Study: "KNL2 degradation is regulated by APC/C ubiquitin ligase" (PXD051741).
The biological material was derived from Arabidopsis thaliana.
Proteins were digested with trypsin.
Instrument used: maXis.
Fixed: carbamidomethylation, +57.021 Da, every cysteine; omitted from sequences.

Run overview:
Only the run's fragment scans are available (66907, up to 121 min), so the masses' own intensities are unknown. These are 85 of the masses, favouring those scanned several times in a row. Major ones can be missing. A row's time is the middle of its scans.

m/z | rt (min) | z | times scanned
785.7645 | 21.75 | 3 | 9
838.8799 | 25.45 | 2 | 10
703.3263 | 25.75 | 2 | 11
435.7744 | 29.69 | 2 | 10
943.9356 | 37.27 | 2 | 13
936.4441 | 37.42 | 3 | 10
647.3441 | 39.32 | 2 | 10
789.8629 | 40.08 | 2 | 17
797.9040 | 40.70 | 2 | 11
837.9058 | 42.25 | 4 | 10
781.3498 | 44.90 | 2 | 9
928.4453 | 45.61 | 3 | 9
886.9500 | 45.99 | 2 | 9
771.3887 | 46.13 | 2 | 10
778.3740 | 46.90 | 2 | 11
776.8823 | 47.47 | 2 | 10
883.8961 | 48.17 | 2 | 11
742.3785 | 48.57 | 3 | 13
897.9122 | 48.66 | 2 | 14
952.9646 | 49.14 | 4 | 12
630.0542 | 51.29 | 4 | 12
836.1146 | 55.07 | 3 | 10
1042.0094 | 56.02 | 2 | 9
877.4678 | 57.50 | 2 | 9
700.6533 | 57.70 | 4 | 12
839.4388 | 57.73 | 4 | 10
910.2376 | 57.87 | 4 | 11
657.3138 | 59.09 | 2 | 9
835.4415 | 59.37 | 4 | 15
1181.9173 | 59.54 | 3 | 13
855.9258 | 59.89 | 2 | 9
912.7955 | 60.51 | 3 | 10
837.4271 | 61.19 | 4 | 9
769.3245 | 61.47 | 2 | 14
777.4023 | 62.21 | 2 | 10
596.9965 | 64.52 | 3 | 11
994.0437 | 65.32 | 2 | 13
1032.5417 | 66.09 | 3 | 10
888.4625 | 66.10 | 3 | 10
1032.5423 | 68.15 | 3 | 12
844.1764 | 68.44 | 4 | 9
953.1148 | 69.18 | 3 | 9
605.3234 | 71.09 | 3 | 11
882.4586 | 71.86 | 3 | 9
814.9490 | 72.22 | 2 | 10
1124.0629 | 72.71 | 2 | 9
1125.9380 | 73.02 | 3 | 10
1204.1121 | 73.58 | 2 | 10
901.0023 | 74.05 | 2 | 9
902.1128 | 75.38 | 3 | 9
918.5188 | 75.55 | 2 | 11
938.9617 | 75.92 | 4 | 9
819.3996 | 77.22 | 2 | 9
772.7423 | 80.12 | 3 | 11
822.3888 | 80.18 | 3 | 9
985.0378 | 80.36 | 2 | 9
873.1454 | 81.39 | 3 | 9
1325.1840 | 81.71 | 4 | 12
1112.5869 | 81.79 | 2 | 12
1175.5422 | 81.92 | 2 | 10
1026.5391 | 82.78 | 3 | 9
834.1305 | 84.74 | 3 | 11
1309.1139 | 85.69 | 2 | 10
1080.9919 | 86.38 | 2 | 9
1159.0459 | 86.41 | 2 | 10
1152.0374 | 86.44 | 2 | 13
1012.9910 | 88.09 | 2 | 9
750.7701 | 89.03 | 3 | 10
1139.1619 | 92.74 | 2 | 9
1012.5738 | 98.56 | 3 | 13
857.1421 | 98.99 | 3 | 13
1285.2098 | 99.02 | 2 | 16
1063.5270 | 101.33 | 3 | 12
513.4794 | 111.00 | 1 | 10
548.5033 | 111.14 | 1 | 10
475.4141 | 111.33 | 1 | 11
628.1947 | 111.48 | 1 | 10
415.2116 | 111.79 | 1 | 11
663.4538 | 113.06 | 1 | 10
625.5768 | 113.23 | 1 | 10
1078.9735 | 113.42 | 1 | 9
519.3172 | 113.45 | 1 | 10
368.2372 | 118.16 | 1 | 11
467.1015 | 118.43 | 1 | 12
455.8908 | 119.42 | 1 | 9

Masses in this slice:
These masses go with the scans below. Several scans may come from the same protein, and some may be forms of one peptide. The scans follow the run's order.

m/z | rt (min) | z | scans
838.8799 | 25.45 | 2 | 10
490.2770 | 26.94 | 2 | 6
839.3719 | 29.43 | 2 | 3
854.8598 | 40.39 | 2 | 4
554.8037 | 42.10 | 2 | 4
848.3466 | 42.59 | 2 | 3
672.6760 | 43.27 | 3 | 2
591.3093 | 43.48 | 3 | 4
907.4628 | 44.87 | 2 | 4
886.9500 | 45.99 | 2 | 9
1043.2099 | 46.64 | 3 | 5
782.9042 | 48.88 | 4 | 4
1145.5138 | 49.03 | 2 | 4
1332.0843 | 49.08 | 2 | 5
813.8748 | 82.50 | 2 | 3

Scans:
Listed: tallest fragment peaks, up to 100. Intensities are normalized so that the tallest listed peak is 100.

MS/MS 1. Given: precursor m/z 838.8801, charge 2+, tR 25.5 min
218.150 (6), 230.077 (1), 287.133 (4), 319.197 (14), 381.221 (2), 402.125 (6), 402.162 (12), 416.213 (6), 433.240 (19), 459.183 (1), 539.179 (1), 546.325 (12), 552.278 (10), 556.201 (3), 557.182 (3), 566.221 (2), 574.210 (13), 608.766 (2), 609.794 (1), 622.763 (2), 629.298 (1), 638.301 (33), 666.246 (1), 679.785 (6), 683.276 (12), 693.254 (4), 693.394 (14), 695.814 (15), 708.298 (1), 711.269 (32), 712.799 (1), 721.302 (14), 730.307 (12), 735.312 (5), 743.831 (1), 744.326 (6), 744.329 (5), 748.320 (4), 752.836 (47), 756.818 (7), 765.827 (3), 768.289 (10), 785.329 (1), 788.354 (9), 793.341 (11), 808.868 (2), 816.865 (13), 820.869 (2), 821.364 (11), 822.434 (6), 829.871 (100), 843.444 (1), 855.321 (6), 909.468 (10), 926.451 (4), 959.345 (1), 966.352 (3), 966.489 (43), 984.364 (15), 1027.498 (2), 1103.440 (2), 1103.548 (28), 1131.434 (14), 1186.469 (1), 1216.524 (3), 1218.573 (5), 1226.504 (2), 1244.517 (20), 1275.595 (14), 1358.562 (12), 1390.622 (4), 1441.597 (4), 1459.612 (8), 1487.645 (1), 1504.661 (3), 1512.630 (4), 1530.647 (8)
Rank 1: TANDGDHGSEFLNTAK
Confidence: 0.99
Close rivals: n/a
Labelled peaks:
  218.15 y2
  230.08 int. ND
  287.13 b3
  319.20 y3
  402.13 int. NDGD
  402.16 b4
  416.21 y4-NH3
  433.24 y4
  459.18 b5
  546.33 y5
  552.28 y10^2+
  556.20 b6-H2O
  557.18 b6-NH3
  566.22 b11^2+
  574.21 b6
  609.79 y11^2+
  622.76 b12^2+
  629.30 y12-H2O^2+
  638.30 y12^2+
  679.79 b13^2+
  683.28 a7
  693.25 b7-H2O
  693.39 y6
  695.81 y13^2+
  711.27 b7
  721.30 b14-H2O^2+
  730.31 b14^2+
  743.83 y14-H2O^2+
  744.33 y14-NH3^2+
  752.84 y14^2+
  756.82 b15-H2O^2+
  765.83 b15^2+
  768.29 b8
  788.35 y15^2+
  822.43 y7
  829.87 prec-H2O^2+
  855.32 b9
  909.47 y8
  966.35 b10-H2O
  966.49 y9
  984.36 b10
  1103.44 a11
  1103.55 y10
  1131.43 b11
  1216.52 a12
  1218.57 y11
  1226.50 b12-H2O
  1244.52 b12
  1275.60 y12
  1358.56 b13
  1390.62 y13
  1441.60 b14-H2O
  1459.61 b14
  1487.65 y14-NH3
  1504.66 y14
  1512.63 b15-H2O
  1530.65 b15

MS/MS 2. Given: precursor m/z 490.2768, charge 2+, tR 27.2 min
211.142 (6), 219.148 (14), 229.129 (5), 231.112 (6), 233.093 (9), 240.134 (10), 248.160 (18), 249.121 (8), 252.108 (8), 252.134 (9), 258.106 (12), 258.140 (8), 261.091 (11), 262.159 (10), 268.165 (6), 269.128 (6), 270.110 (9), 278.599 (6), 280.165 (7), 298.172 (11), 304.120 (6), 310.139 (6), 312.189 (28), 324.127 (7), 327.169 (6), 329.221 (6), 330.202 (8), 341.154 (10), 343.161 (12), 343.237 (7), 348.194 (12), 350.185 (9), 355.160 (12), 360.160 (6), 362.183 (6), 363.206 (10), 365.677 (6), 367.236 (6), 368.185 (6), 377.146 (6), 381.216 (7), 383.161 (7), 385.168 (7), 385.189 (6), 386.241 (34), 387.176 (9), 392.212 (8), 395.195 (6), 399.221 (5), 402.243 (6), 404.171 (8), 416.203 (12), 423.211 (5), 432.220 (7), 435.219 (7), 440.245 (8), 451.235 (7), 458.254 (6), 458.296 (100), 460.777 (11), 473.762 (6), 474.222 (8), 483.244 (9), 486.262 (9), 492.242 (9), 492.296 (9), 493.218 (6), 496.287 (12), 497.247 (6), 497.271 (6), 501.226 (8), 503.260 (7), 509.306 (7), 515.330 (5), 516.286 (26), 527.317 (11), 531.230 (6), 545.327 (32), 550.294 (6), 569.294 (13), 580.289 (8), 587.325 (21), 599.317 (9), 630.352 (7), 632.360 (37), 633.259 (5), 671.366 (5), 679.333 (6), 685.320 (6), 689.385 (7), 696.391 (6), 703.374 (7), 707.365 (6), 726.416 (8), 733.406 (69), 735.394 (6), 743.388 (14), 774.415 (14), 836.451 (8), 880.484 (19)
Rank 1: VFTSSPITK
Confidence: 0.99
Close rivals: n/a
Labelled peaks:
  219.15 a2
  248.16 y2
  312.19 int. PIT
  343.24 y3-H2O
  348.19 b3
  399.22 int. SPIT
  435.22 b4
  458.30 y4
  527.32 y5-H2O
  545.33 y5
  632.36 y6
  733.41 y7
  880.48 y8

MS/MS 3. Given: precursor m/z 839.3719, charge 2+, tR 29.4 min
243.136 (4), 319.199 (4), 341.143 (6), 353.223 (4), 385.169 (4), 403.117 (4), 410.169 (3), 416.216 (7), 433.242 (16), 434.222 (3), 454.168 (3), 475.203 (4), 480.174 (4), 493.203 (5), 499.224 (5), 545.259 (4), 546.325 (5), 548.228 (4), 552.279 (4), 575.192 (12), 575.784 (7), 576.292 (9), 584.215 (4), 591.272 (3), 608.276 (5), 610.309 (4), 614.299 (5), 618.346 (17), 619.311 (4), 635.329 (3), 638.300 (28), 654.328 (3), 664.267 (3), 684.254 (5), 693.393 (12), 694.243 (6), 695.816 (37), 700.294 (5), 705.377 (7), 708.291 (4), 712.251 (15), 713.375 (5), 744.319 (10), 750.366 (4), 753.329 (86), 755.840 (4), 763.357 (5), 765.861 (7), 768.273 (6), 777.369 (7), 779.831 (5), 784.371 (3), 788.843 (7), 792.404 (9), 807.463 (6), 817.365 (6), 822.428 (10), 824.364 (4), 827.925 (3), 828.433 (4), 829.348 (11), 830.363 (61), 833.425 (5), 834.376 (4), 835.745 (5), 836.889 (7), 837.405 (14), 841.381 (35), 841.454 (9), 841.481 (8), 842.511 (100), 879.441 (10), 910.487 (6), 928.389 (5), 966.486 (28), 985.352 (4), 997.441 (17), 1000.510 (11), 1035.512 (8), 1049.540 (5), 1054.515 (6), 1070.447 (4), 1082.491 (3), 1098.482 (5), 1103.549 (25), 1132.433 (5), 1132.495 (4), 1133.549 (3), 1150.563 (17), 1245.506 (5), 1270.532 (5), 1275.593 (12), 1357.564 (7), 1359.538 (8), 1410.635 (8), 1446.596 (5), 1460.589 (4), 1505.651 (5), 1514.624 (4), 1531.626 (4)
Compared with scan 1, the neutral mass is about 0.98 Da heavier. Shared peaks include scan 1's y6, y7, y9, y10, y10^2+, y12, y12^2+ and y13^2+. Shifted by that mass: that scan's b6 to 575.19, b7 to 712.25, b10 to 985.35, b11 to 1132.43, b12 to 1245.51.
Rank 1: TAN(+0.98)DGDHGSEFLNTAK
Confidence: 0.99
Close rivals: n/a
Labelled peaks:
  319.20 y3
  416.22 y4-NH3
  433.24 y4
  546.33 y5
  552.28 y10^2+
  575.19 b6
  638.30 y12^2+
  684.25 a7
  693.39 y6
  694.24 b7-H2O
  695.82 y13^2+
  712.25 b7
  744.32 y14-H2O^2+
  753.33 y14^2+
  779.83 y15-H2O^2+
  788.84 y15^2+
  822.43 y7
  830.36 prec-H2O^2+
  966.49 y9
  985.35 b10
  1103.55 y10
  1132.43 b11
  1245.51 b12
  1275.59 y12
  1359.54 b13
  1460.59 b14
  1505.65 y14
  1514.62 b15-NH3
  1531.63 b15

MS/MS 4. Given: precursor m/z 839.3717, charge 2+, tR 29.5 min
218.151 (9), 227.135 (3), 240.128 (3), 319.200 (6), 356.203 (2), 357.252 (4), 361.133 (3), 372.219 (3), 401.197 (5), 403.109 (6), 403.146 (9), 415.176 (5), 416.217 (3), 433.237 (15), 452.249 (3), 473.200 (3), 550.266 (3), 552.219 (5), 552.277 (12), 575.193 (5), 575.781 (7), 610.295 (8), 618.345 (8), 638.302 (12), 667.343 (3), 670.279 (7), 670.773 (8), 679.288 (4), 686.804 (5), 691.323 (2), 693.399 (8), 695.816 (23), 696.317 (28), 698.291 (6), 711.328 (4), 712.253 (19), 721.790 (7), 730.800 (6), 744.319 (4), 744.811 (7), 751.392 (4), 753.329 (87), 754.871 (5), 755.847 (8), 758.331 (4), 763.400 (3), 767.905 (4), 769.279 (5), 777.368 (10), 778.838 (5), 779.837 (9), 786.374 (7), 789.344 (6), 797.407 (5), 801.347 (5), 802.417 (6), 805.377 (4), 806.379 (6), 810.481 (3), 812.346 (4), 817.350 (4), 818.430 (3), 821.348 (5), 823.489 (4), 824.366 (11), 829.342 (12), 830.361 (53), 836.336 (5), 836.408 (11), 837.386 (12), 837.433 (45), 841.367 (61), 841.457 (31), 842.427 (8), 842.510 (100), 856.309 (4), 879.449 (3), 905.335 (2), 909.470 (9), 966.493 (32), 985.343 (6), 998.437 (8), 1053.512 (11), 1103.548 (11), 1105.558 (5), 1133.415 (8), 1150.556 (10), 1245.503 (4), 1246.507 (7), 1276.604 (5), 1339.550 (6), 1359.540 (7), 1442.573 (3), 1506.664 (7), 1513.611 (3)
Same precursor as scan 3 and at about the same time. Shared peaks include scan 3's y4, y6, y9, y10, y10^2+, y12^2+, y13^2+ and y14^2+.
Rank 1: TAN(+0.98)DGDHGSEFLNTAK
Confidence: 0.99
Close rivals: n/a
Labelled peaks:
  218.15 y2
  319.20 y3
  403.11 int. N(+0.98)DGD
  403.15 b4
  416.22 y4-NH3
  433.24 y4
  552.28 y10^2+
  575.19 b6
  638.30 y12^2+
  686.80 y13-H2O^2+
  693.40 y6
  695.82 y13^2+
  696.32 y13^2+ 13C
  712.25 b7
  721.79 b14-H2O^2+
  730.80 b14^2+
  744.32 y14-H2O^2+
  744.81 y14-NH3^2+
  753.33 y14^2+
  769.28 b8
  779.84 y15-H2O^2+
  830.36 prec-H2O^2+
  856.31 b9
  909.47 y8
  966.49 y9
  985.34 b10
  1103.55 y10
  1245.50 b12
  1359.54 b13
  1442.57 b14-H2O
  1513.61 b15-H2O

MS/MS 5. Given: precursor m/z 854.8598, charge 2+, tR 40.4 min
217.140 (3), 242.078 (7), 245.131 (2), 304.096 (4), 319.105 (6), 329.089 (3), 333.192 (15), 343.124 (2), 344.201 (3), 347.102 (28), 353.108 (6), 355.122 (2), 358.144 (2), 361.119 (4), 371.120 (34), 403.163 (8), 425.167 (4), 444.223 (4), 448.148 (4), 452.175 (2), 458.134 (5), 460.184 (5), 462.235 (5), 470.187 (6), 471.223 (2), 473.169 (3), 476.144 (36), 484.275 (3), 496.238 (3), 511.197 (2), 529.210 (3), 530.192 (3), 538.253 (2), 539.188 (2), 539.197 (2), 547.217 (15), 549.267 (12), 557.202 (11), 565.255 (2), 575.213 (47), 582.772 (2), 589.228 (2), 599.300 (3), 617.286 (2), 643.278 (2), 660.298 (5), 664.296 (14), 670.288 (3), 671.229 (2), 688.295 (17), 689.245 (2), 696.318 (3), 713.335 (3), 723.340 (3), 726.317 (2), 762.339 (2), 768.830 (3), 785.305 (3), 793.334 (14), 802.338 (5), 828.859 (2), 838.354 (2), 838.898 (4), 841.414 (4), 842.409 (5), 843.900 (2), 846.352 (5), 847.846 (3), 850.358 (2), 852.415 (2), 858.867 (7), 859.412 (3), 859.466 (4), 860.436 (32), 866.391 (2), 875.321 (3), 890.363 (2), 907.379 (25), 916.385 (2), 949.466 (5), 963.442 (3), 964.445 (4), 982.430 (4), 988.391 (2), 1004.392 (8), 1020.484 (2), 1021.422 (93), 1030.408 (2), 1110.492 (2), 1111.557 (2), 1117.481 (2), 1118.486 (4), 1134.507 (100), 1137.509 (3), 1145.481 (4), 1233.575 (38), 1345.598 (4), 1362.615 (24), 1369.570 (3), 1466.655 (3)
Rank 1: no confident match

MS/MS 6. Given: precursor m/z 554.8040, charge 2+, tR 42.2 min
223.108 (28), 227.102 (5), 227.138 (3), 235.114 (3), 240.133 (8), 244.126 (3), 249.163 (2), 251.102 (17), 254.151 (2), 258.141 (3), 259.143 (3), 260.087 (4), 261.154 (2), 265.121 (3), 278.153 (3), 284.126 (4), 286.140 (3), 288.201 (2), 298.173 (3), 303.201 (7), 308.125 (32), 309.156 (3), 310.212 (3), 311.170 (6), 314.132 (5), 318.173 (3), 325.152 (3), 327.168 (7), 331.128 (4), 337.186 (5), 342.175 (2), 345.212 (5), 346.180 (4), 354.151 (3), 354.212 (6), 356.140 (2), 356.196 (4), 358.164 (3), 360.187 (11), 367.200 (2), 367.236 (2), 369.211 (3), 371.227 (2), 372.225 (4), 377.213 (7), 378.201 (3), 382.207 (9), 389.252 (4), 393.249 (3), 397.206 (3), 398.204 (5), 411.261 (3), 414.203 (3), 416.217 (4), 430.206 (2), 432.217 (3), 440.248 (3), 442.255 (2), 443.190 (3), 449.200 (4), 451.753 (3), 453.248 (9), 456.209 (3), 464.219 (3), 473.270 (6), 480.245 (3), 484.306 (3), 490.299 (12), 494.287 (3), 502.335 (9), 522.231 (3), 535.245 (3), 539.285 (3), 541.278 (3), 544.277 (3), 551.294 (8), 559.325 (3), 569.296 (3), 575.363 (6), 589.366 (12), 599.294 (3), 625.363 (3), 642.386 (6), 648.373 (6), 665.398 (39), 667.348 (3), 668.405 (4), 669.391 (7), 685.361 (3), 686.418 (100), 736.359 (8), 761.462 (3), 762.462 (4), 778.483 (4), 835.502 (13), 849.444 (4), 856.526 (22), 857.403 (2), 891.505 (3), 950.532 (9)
Rank 1: ASDGIYITLR
Confidence: 0.99
Close rivals: n/a
Labelled peaks:
  288.20 y2
  331.13 b4
  372.23 y3-NH3
  389.25 y3
  502.34 y4
  648.37 y5-NH3
  665.40 y5
  761.46 y6-NH3
  778.48 y6
  835.50 y7
  950.53 y8

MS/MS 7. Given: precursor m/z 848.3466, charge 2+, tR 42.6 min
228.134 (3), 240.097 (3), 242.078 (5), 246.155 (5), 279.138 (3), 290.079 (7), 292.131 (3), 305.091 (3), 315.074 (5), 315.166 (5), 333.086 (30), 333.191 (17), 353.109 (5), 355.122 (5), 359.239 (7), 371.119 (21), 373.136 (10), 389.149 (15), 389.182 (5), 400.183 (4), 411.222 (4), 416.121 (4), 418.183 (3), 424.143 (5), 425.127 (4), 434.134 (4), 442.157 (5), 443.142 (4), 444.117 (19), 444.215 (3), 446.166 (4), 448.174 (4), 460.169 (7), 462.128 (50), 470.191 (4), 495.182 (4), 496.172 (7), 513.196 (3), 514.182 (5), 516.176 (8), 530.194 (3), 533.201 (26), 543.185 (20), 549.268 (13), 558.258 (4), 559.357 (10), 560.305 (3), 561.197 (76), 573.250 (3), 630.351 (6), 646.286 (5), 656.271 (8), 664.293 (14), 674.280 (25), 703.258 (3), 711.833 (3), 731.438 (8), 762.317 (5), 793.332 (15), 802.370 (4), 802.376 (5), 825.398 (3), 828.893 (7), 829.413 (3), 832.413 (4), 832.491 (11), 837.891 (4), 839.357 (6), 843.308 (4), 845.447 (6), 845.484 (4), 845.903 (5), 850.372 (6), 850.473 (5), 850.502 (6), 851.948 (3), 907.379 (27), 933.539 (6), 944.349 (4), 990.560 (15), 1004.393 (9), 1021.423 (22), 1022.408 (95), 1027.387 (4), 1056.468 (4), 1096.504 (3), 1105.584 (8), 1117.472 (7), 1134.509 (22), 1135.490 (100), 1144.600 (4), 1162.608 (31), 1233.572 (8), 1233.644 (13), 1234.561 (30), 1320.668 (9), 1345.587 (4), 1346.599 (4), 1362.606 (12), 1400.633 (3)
Rank 1: DGCEVIN(+0.98)NEDSEWK
Confidence: 0.95
Close rivals: n/a
Labelled peaks:
  290.08 int. CE
  305.09 a3
  315.07 b3-H2O
  333.09 b3
  333.19 y2
  389.15 int. CEV
  434.13 a4
  444.12 b4-H2O
  462.13 b4
  533.20 a5
  543.19 b5-H2O
  549.27 y4
  561.20 b5
  646.29 y5-H2O
  656.27 b6-H2O
  664.29 y5
  674.28 b6
  762.32 y12^2+
  793.33 y6
  907.38 y7
  1004.39 y8-H2O
  1022.41 y8
  1117.47 y9-H2O
  1135.49 y9
  1234.56 y10
  1345.59 y11-H2O
  1346.60 y11-H2O 13C

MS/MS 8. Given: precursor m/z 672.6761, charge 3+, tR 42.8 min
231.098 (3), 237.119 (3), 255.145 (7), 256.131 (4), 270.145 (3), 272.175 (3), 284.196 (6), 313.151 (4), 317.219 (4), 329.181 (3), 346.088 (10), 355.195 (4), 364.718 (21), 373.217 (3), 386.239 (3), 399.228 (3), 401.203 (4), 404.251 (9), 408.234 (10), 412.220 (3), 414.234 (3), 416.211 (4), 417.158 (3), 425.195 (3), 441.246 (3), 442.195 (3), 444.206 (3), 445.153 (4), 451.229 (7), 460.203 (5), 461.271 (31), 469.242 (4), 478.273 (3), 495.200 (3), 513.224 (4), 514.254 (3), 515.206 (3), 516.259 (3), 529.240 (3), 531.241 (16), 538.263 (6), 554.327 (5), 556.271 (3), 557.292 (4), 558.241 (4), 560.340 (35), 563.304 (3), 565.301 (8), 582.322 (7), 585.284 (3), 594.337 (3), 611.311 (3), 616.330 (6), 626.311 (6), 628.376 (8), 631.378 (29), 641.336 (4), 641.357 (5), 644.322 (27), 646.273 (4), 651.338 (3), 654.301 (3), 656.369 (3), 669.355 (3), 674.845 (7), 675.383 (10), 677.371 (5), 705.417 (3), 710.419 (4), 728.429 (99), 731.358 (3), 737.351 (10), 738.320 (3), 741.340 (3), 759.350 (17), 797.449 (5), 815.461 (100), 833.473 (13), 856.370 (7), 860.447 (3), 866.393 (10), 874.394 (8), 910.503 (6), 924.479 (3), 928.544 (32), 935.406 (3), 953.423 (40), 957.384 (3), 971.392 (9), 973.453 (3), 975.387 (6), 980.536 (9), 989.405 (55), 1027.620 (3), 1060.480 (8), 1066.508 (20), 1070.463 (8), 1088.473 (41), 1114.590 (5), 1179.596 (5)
Rank 1: DKSEAIDN(+0.98)DVISPAVGSGIK
Confidence: 0.98
Close rivals: n/a
Labelled peaks:
  256.13 int. SPA
  313.15 b3-H2O
  317.22 y3
  346.09 int. DN(+0.98)D
  355.20 int. SPAV
  364.72 y8^2+
  386.24 y4-H2O
  399.23 y9-H2O^2+
  401.20 int. SEAI
  404.25 y4
  408.23 y9^2+
  412.22 int. PAVGS
  416.21 int. KSEA
  442.20 b4-H2O
  445.15 int. DN(+0.98)DV
  460.20 b4
  461.27 y5
  469.24 int. PAVGSG
  531.24 b5
  560.34 y6
  616.33 a6
  626.31 b6-H2O
  631.38 y7
  644.32 b6
  710.42 y8-H2O
  728.43 y8
  731.36 a7
  741.34 b7-H2O
  759.35 b7
  797.45 y9-H2O
  815.46 y9
  856.37 b8-H2O
  928.54 y10
  971.39 b9-H2O
  989.41 b9
  1027.62 y11
  1060.48 a10
  1070.46 b10-H2O
  1088.47 b10

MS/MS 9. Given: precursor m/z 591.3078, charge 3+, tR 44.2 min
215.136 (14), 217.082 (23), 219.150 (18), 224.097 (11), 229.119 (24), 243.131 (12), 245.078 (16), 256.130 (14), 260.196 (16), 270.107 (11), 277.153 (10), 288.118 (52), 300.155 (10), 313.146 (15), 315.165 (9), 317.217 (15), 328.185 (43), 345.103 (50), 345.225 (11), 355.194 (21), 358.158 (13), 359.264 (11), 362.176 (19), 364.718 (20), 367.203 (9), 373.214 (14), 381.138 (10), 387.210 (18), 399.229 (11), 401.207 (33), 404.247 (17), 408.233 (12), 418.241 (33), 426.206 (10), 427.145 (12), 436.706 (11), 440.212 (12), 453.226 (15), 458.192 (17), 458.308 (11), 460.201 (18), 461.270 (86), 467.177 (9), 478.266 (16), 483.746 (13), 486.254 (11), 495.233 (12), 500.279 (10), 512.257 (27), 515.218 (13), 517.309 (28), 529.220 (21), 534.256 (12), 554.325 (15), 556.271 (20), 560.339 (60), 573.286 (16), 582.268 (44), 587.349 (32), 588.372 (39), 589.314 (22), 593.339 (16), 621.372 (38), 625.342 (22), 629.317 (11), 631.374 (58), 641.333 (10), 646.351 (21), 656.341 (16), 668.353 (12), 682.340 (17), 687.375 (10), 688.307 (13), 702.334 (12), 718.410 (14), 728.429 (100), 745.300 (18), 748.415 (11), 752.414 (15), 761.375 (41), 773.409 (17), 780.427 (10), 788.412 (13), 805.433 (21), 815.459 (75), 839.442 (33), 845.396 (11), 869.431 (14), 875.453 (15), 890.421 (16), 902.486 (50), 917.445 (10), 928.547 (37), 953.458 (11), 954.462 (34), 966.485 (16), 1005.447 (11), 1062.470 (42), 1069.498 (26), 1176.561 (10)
Compared with scan 8, the neutral mass is about 244.10 Da lighter. Recurring here: scan 8's y5, y6, y7, y8, y8^2+, y9, y9^2+ and y10. Moved by the same mass: scan 8's b9 to 745.30 (b7 here).
Rank 1: SEAIDNDVISPAVGSGIK
Confidence: 0.99
Close rivals: n/a
Labelled peaks:
  217.08 b2
  256.13 int. SPA
  260.20 y2
  270.11 b3-H2O
  288.12 b3
  300.16 int. AID
  315.17 int. AVGS
  317.22 y3
  328.19 int. DVI
  345.10 int. DND
  355.19 int. SPAV
  364.72 y8^2+
  399.23 y9-H2O^2+
  401.21 b4
  404.25 y4
  408.23 y9^2+
  461.27 y5
  560.34 y6
  631.37 y7
  728.43 y8
  745.30 b7
  815.46 y9
  928.55 y10
Probable second peptide in the scan: LDDSMYLVAR/2 at m/z 591.79, with b2 229.12, y3 345.23, y4 458.31, y5 621.37, y6 752.41, y7 839.44, y8 954.46, y9 1069.50

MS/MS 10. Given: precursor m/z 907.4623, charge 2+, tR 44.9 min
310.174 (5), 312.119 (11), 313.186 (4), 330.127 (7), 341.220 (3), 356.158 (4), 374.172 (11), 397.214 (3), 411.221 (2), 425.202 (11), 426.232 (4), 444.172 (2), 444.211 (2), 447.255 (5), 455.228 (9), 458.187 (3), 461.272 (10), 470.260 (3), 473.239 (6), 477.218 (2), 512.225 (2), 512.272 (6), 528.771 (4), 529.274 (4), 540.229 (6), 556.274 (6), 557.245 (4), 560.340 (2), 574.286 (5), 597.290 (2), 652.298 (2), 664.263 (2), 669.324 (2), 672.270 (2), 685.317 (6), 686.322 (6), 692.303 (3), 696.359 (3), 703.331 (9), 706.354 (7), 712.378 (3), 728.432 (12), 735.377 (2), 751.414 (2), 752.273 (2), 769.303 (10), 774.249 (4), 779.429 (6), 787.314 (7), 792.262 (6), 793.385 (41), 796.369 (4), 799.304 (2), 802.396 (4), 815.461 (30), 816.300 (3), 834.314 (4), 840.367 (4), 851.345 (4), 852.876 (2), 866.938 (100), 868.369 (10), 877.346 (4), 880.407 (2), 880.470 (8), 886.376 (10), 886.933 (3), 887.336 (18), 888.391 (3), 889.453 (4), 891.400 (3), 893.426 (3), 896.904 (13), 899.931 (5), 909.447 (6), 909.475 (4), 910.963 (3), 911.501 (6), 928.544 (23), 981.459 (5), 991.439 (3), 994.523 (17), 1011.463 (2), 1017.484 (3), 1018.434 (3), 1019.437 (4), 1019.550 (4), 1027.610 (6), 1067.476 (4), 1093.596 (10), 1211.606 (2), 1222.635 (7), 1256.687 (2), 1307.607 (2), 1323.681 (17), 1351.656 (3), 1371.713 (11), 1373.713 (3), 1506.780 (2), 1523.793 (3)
Against scan 9, this peptide measures about 42.01 Da heavier. Shared peaks include scan 9's y5, y6, y8, y9 and y10. Shifted by that mass: scan 9's b3 to 330.13, b7 to 787.31.
Rank 1: (+42.01)-SEAIDNDVISPAVGSGIK
Confidence: 0.70
Close rivals: n/a
Labelled peaks:
  312.12 b3-H2O
  330.13 b3
  425.20 b4-H2O
  444.17 int. DNDV
  458.19 int. IDND
  461.27 y5
  540.23 b5-H2O
  560.34 y6
  728.43 y8
  769.30 b7-H2O
  787.31 b7
  815.46 y9
  868.37 b8-H2O
  886.38 b8
  928.54 y10
  981.46 b9-H2O
  1027.61 y11
  1256.69 y13
  1371.71 y14

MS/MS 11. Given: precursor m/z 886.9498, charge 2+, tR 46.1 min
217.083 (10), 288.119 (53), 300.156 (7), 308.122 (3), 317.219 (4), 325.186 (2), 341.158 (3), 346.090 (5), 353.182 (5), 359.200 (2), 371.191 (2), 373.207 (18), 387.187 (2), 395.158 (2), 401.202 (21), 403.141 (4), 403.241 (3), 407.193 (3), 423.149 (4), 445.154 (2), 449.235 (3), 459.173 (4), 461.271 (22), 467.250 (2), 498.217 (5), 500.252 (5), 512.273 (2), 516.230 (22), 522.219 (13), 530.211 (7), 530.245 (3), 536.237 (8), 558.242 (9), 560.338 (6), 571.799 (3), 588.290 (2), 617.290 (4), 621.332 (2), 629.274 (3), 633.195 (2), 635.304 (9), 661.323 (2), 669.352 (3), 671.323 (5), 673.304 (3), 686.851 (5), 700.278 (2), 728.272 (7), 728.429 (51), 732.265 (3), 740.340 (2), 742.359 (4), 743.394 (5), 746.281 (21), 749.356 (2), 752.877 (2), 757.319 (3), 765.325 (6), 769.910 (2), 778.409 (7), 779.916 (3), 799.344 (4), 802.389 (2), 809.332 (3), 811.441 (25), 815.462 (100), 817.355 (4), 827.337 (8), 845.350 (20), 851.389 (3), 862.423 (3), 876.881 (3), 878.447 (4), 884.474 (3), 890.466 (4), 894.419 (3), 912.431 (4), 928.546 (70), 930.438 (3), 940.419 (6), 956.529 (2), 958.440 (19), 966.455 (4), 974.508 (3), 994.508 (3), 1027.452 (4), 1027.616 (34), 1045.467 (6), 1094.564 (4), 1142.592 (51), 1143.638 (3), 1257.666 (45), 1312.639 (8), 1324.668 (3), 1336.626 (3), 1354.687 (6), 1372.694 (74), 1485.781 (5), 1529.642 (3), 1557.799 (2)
Against scan 9, this peptide measures about 0.98 Da heavier. The peaks in common include that scan's b3, b4, y3, y5, y6, y8, y9 and y10. Moved by the same mass: that scan's b7 to 746.28.
Rank 1: SEAIDN(+0.98)DVISPAVGSGIK
Confidence: 0.95
Close rivals: n/a
Labelled peaks:
  217.08 b2
  288.12 b3
  300.16 int. AID
  317.22 y3
  325.19 int. PAVG
  346.09 int. DN(+0.98)D
  373.21 a4
  401.20 b4
  445.15 int. DN(+0.98)DV
  459.17 int. IDN(+0.98)D
  461.27 y5
  498.22 b5-H2O
  516.23 b5
  560.34 y6
  686.85 y14^2+
  728.27 b7-H2O
  728.43 y8
  743.39 y15^2+
  746.28 b7
  769.91 y16-H2O^2+
  815.46 y9
  817.36 a8
  827.34 b8-H2O
  845.35 b8
  928.55 y10
  930.44 a9
  940.42 b9-H2O
  958.44 b9
  1027.45 b10-H2O
  1027.62 y11
  1045.47 b10
  1257.67 y13
  1312.64 b13
  1354.69 y14-H2O
  1372.69 y14
  1485.78 y15

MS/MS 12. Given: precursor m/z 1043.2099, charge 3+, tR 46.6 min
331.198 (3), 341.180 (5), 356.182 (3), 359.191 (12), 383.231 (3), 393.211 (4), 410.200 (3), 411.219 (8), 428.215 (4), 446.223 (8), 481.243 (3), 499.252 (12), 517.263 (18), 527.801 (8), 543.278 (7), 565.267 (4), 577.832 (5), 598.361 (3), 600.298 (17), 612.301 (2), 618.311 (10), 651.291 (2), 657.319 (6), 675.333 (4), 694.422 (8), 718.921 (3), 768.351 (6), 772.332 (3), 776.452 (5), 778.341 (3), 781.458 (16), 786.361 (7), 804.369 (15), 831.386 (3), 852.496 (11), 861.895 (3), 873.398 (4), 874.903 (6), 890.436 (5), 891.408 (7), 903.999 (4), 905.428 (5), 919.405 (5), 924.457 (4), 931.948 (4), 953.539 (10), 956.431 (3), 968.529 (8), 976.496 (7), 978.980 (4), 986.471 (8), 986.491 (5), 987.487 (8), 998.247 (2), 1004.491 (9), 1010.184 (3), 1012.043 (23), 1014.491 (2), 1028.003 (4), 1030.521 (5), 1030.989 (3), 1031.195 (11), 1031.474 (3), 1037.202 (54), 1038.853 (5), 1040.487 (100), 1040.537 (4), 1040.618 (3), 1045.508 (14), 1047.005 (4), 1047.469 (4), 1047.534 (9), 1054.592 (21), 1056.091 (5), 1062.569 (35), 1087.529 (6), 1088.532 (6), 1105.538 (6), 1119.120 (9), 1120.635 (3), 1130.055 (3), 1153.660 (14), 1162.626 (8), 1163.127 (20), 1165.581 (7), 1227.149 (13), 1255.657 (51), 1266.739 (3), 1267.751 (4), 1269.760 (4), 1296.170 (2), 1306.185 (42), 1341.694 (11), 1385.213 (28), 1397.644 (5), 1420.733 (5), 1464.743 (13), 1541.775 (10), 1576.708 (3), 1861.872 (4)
Rank 1: VTSASATGESLTSEQQNGLLVTTASPHSLLK
Confidence: 0.99
Close rivals: n/a
Labelled peaks:
  331.20 a4
  341.18 b4-H2O
  359.19 b4
  428.22 b5-H2O
  446.22 b5
  499.25 b6-H2O
  517.26 b6
  527.80 y10^2+
  600.30 b7-H2O
  618.31 b7
  657.32 b8-H2O
  675.33 b8
  694.42 y6
  718.92 y14^2+
  781.46 y7
  786.36 b9-H2O
  804.37 b9
  852.50 y8
  873.40 b10-H2O
  891.41 b10
  904.00 y17^2+
  953.54 y9
  968.53 y18^2+
  976.50 a11
  986.47 b11-H2O
  1004.49 b11
  1010.18 y30^3+
  1012.04 y19^2+
  1037.20 prec-H2O^3+
  1054.59 y10
  1062.57 y20^2+
  1087.53 b12-H2O
  1088.53 b12-H2O 13C
  1105.54 b12
  1119.12 y21^2+
  1153.66 y11
  1162.63 y22^2+
  1163.13 y22^2+ 13C
  1227.15 y23^2+
  1255.66 y24^2+
  1266.74 y12
  1267.75 y12 13C
  1306.19 y25^2+
  1341.69 y26^2+
  1385.21 y27^2+
  1420.73 y28^2+
  1861.87 b19

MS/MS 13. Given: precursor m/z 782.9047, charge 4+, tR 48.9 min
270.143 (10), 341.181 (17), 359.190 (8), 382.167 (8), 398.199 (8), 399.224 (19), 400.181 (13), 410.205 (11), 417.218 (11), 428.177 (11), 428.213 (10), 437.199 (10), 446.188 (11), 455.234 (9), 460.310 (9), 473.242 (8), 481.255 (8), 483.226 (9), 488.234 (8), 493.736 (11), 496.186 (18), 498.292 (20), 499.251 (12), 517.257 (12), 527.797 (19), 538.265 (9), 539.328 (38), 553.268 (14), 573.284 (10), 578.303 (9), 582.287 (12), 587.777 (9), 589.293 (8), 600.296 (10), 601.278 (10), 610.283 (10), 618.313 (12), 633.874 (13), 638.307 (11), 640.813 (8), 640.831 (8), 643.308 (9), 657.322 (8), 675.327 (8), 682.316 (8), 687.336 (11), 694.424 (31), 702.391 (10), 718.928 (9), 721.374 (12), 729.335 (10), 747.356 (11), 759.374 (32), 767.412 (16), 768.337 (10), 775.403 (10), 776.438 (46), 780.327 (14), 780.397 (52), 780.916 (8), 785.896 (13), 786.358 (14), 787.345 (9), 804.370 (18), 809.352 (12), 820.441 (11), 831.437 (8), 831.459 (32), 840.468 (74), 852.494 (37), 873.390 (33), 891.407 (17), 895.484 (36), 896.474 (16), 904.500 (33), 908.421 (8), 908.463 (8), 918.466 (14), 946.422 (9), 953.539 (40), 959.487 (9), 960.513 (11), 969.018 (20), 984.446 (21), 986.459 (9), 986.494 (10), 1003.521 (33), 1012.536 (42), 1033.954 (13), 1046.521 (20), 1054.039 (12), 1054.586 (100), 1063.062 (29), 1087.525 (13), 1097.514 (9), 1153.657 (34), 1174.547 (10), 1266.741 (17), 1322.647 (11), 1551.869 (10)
Compared with scan 12, the neutral mass is about 0.98 Da heavier. The peaks in common include scan 12's y6, y8, y9, y10, y10^2+, y11, y12 and y14^2+. Shifted by that mass, divided by the ion's charge: that scan's y17^2+ to 904.50, y18^2+ to 969.02, y19^2+ to 1012.54, y20^2+ to 1063.06.
Rank 1: VTSASATGESLTSEQQN(+0.98)GLLVTTASPHSLLK
Confidence: 0.98
Close rivals: n/a
Labelled peaks:
  270.14 b3-H2O
  341.18 b4-H2O
  359.19 b4
  399.22 int. N(+0.98)GLL
  428.21 b5-H2O
  446.19 int. TSEQ
  460.31 y4
  499.25 b6-H2O
  517.26 b6
  527.80 y10^2+
  600.30 b7-H2O
  618.31 b7
  633.87 y12^2+
  657.32 b8-H2O
  675.33 b8
  694.42 y6
  718.93 y14^2+
  776.44 y15^2+
  786.36 b9-H2O
  804.37 b9
  831.46 y16-H2O^2+
  840.47 y16^2+
  852.49 y8
  873.39 b10-H2O
  891.41 b10
  895.48 y17-H2O^2+
  904.50 y17^2+
  953.54 y9
  960.51 y18-NH3^2+
  969.02 y18^2+
  1003.52 y19-H2O^2+
  1012.54 y19^2+
  1054.04 y20-H2O^2+
  1054.59 y10
  1063.06 y20^2+
  1087.53 b12-H2O
  1153.66 y11
  1174.55 b13-H2O
  1266.74 y12
  1551.87 y15

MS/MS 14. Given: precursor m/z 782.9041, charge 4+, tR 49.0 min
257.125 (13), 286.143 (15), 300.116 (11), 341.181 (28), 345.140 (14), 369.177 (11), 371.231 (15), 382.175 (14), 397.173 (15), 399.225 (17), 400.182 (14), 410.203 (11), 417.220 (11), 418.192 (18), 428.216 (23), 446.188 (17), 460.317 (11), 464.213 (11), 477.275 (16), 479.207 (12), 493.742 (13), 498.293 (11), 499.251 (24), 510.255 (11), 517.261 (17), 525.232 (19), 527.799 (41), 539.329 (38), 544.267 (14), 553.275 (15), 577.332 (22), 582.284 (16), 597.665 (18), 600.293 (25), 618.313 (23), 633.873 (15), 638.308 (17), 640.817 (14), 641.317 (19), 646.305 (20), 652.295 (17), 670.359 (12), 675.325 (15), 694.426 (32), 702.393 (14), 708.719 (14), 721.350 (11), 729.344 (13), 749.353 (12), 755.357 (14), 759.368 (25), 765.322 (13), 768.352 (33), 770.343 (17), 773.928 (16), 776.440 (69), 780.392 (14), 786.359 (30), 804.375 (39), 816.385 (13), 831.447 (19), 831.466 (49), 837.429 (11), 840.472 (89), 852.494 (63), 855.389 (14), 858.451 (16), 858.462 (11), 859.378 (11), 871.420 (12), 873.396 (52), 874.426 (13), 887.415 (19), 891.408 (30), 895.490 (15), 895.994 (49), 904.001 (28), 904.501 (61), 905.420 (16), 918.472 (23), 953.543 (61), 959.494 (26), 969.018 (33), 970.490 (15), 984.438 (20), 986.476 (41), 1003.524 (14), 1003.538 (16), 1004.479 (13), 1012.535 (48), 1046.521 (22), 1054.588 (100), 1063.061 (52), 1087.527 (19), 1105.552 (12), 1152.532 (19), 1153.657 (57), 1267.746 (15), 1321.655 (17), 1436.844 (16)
Same precursor as scan 13 and at about the same time. Recurring here: that scan's y11, y12^2+, y15^2+, y16^2+, y17^2+, y18^2+, y19^2+ and y20^2+.
Rank 1: VTSASATGESLTSEQQN(+0.98)GLLVTTASPHSLLK
Confidence: 0.98
Close rivals: n/a
Labelled peaks:
  257.13 int. QQ
  341.18 b4-H2O
  345.14 int. SEQ
  399.23 int. N(+0.98)GLL
  428.22 b5-H2O
  446.19 int. TSEQ
  460.32 y4
  477.28 y9^2+
  499.25 b6-H2O
  517.26 b6
  527.80 y10^2+
  577.33 y11^2+
  600.29 b7-H2O
  618.31 b7
  633.87 y12^2+
  675.33 b8
  694.43 y6
  776.44 y15^2+
  786.36 b9-H2O
  804.38 b9
  831.47 y16-H2O^2+
  840.47 y16^2+
  852.49 y8
  873.40 b10-H2O
  891.41 b10
  895.49 y17-H2O^2+
  895.99 y17-NH3^2+
  904.50 y17^2+
  953.54 y9
  969.02 y18^2+
  986.48 b11-H2O
  1003.54 y19-H2O^2+
  1004.48 b11
  1012.54 y19^2+
  1054.59 y10
  1063.06 y20^2+
  1087.53 b12-H2O
  1105.55 b12
  1153.66 y11
  1436.84 y14

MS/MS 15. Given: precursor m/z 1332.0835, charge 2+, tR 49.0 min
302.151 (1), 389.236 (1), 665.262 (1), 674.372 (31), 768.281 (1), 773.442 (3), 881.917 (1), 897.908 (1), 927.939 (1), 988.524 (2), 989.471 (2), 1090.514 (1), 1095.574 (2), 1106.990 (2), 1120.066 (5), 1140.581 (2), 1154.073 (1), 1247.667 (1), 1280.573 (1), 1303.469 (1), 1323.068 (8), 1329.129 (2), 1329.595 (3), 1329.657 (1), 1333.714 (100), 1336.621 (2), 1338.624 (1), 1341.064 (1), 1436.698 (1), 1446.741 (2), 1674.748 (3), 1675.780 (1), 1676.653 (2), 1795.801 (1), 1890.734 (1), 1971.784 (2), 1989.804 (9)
Rank 1: VCNSCFEGDSFGTDVNTVPSTIEK
Confidence: 0.90
Close rivals: n/a
Labelled peaks:
  389.24 y3
  674.37 y6
  768.28 b6
  773.44 y7
  988.52 y9
  1303.47 b11
  1323.07 prec-H2O^2+
  1890.73 b17
  1971.78 b18-H2O
  1989.80 b18

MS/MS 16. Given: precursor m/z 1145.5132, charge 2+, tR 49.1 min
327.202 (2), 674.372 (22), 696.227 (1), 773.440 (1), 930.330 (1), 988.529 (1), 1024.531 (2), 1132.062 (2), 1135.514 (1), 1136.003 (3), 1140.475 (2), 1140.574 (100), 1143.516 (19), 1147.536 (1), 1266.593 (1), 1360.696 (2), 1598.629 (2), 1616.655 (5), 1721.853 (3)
Against scan 15, the neutral mass is about 373.14 Da lighter. Shared peaks include scan 15's y6, y7 and y9. Shifted by that mass: that scan's b11 to 930.33 (b8 here), b18 to 1616.66 (b15 here).
Rank 1: SCFEGDSFGTDVNTVPSTIEK
Confidence: 0.90
Close rivals: n/a
Labelled peaks:
  674.37 y6
  696.23 b6
  773.44 y7
  930.33 b8
  988.53 y9
  1360.70 y13
  1598.63 b15-H2O
  1616.66 b15

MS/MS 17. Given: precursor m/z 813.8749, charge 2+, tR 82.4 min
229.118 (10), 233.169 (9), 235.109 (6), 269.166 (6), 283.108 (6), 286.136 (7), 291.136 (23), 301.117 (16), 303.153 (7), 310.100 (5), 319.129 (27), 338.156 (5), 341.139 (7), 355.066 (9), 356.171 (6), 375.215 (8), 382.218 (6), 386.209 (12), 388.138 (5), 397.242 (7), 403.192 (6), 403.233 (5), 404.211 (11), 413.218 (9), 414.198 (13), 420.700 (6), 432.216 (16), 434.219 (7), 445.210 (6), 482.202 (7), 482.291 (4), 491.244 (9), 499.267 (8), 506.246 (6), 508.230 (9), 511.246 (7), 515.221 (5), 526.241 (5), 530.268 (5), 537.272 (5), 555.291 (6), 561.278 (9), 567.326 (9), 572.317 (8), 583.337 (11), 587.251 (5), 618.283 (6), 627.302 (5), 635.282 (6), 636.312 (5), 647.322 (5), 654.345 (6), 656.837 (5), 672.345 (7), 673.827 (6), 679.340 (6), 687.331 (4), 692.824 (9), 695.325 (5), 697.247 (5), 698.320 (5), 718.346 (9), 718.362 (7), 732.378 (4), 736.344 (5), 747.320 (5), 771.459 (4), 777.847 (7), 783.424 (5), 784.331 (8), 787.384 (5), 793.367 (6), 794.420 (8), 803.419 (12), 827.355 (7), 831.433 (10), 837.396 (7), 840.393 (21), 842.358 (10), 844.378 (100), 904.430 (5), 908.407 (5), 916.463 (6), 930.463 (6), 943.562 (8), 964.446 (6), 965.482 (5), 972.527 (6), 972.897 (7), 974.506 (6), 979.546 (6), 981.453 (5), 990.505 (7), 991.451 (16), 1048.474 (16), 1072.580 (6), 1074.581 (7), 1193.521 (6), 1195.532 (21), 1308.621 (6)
Rank 1: (+42.01)-EFIFGFPPCWER
Confidence: 0.75
Close rivals: n/a
Labelled peaks:
  291.14 a2
  301.12 b2-H2O
  319.13 b2
  404.21 a3
  414.20 b3-H2O
  432.22 b3
  561.28 b4-H2O
  618.28 b5-H2O
  636.31 b5
  747.32 y5
  827.36 y6-NH3
  844.38 y6
  991.45 y7
  1048.47 y8
  1195.53 y9
  1308.62 y10

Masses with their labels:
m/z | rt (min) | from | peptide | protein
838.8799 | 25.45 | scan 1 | TANDGDHGSEFLNTAK | KNL2
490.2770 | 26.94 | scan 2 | VFTSSPITK | KNL2
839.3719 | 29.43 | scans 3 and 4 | TAN(+0.98)DGDHGSEFLNTAK | KNL2
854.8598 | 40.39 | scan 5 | unlabelled | -
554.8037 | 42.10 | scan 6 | ASDGIYITLR | KNL2
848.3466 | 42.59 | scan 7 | DGCEVIN(+0.98)NEDSEWK | KNL2
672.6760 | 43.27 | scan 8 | DKSEAIDN(+0.98)DVISPAVGSGIK | KNL2
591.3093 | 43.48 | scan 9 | SEAIDNDVISPAVGSGIK | KNL2
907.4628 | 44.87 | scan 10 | (+42.01)-SEAIDNDVISPAVGSGIK (uncertain) | KNL2, if the peptide is right
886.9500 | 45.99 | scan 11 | SEAIDN(+0.98)DVISPAVGSGIK | KNL2
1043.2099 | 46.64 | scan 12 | VTSASATGESLTSEQQNGLLVTTASPHSLLK | KNL2
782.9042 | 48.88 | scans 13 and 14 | VTSASATGESLTSEQQN(+0.98)GLLVTTASPHSLLK | KNL2
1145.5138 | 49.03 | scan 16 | SCFEGDSFGTDVNTVPSTIEK | KNL2
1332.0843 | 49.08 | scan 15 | VCNSCFEGDSFGTDVNTVPSTIEK | KNL2
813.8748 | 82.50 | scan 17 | (+42.01)-EFIFGFPPCWER (uncertain) | KNL2, if the peptide is right

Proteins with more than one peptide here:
- Scans 1, 2, 3, 4, 6, 7, 8, 9, 11, 12, 13, 14, 15 and 16: 9 peptides of Kinetochore-associated protein KNL-2 homolog (KNL2, F4KCE9). These scans cover residues 54-62, 71-80, 112-135, 207-222, 229-242, 273-292 and 302-332 of its 598 residues. Scans 10 and 17 may belong here too.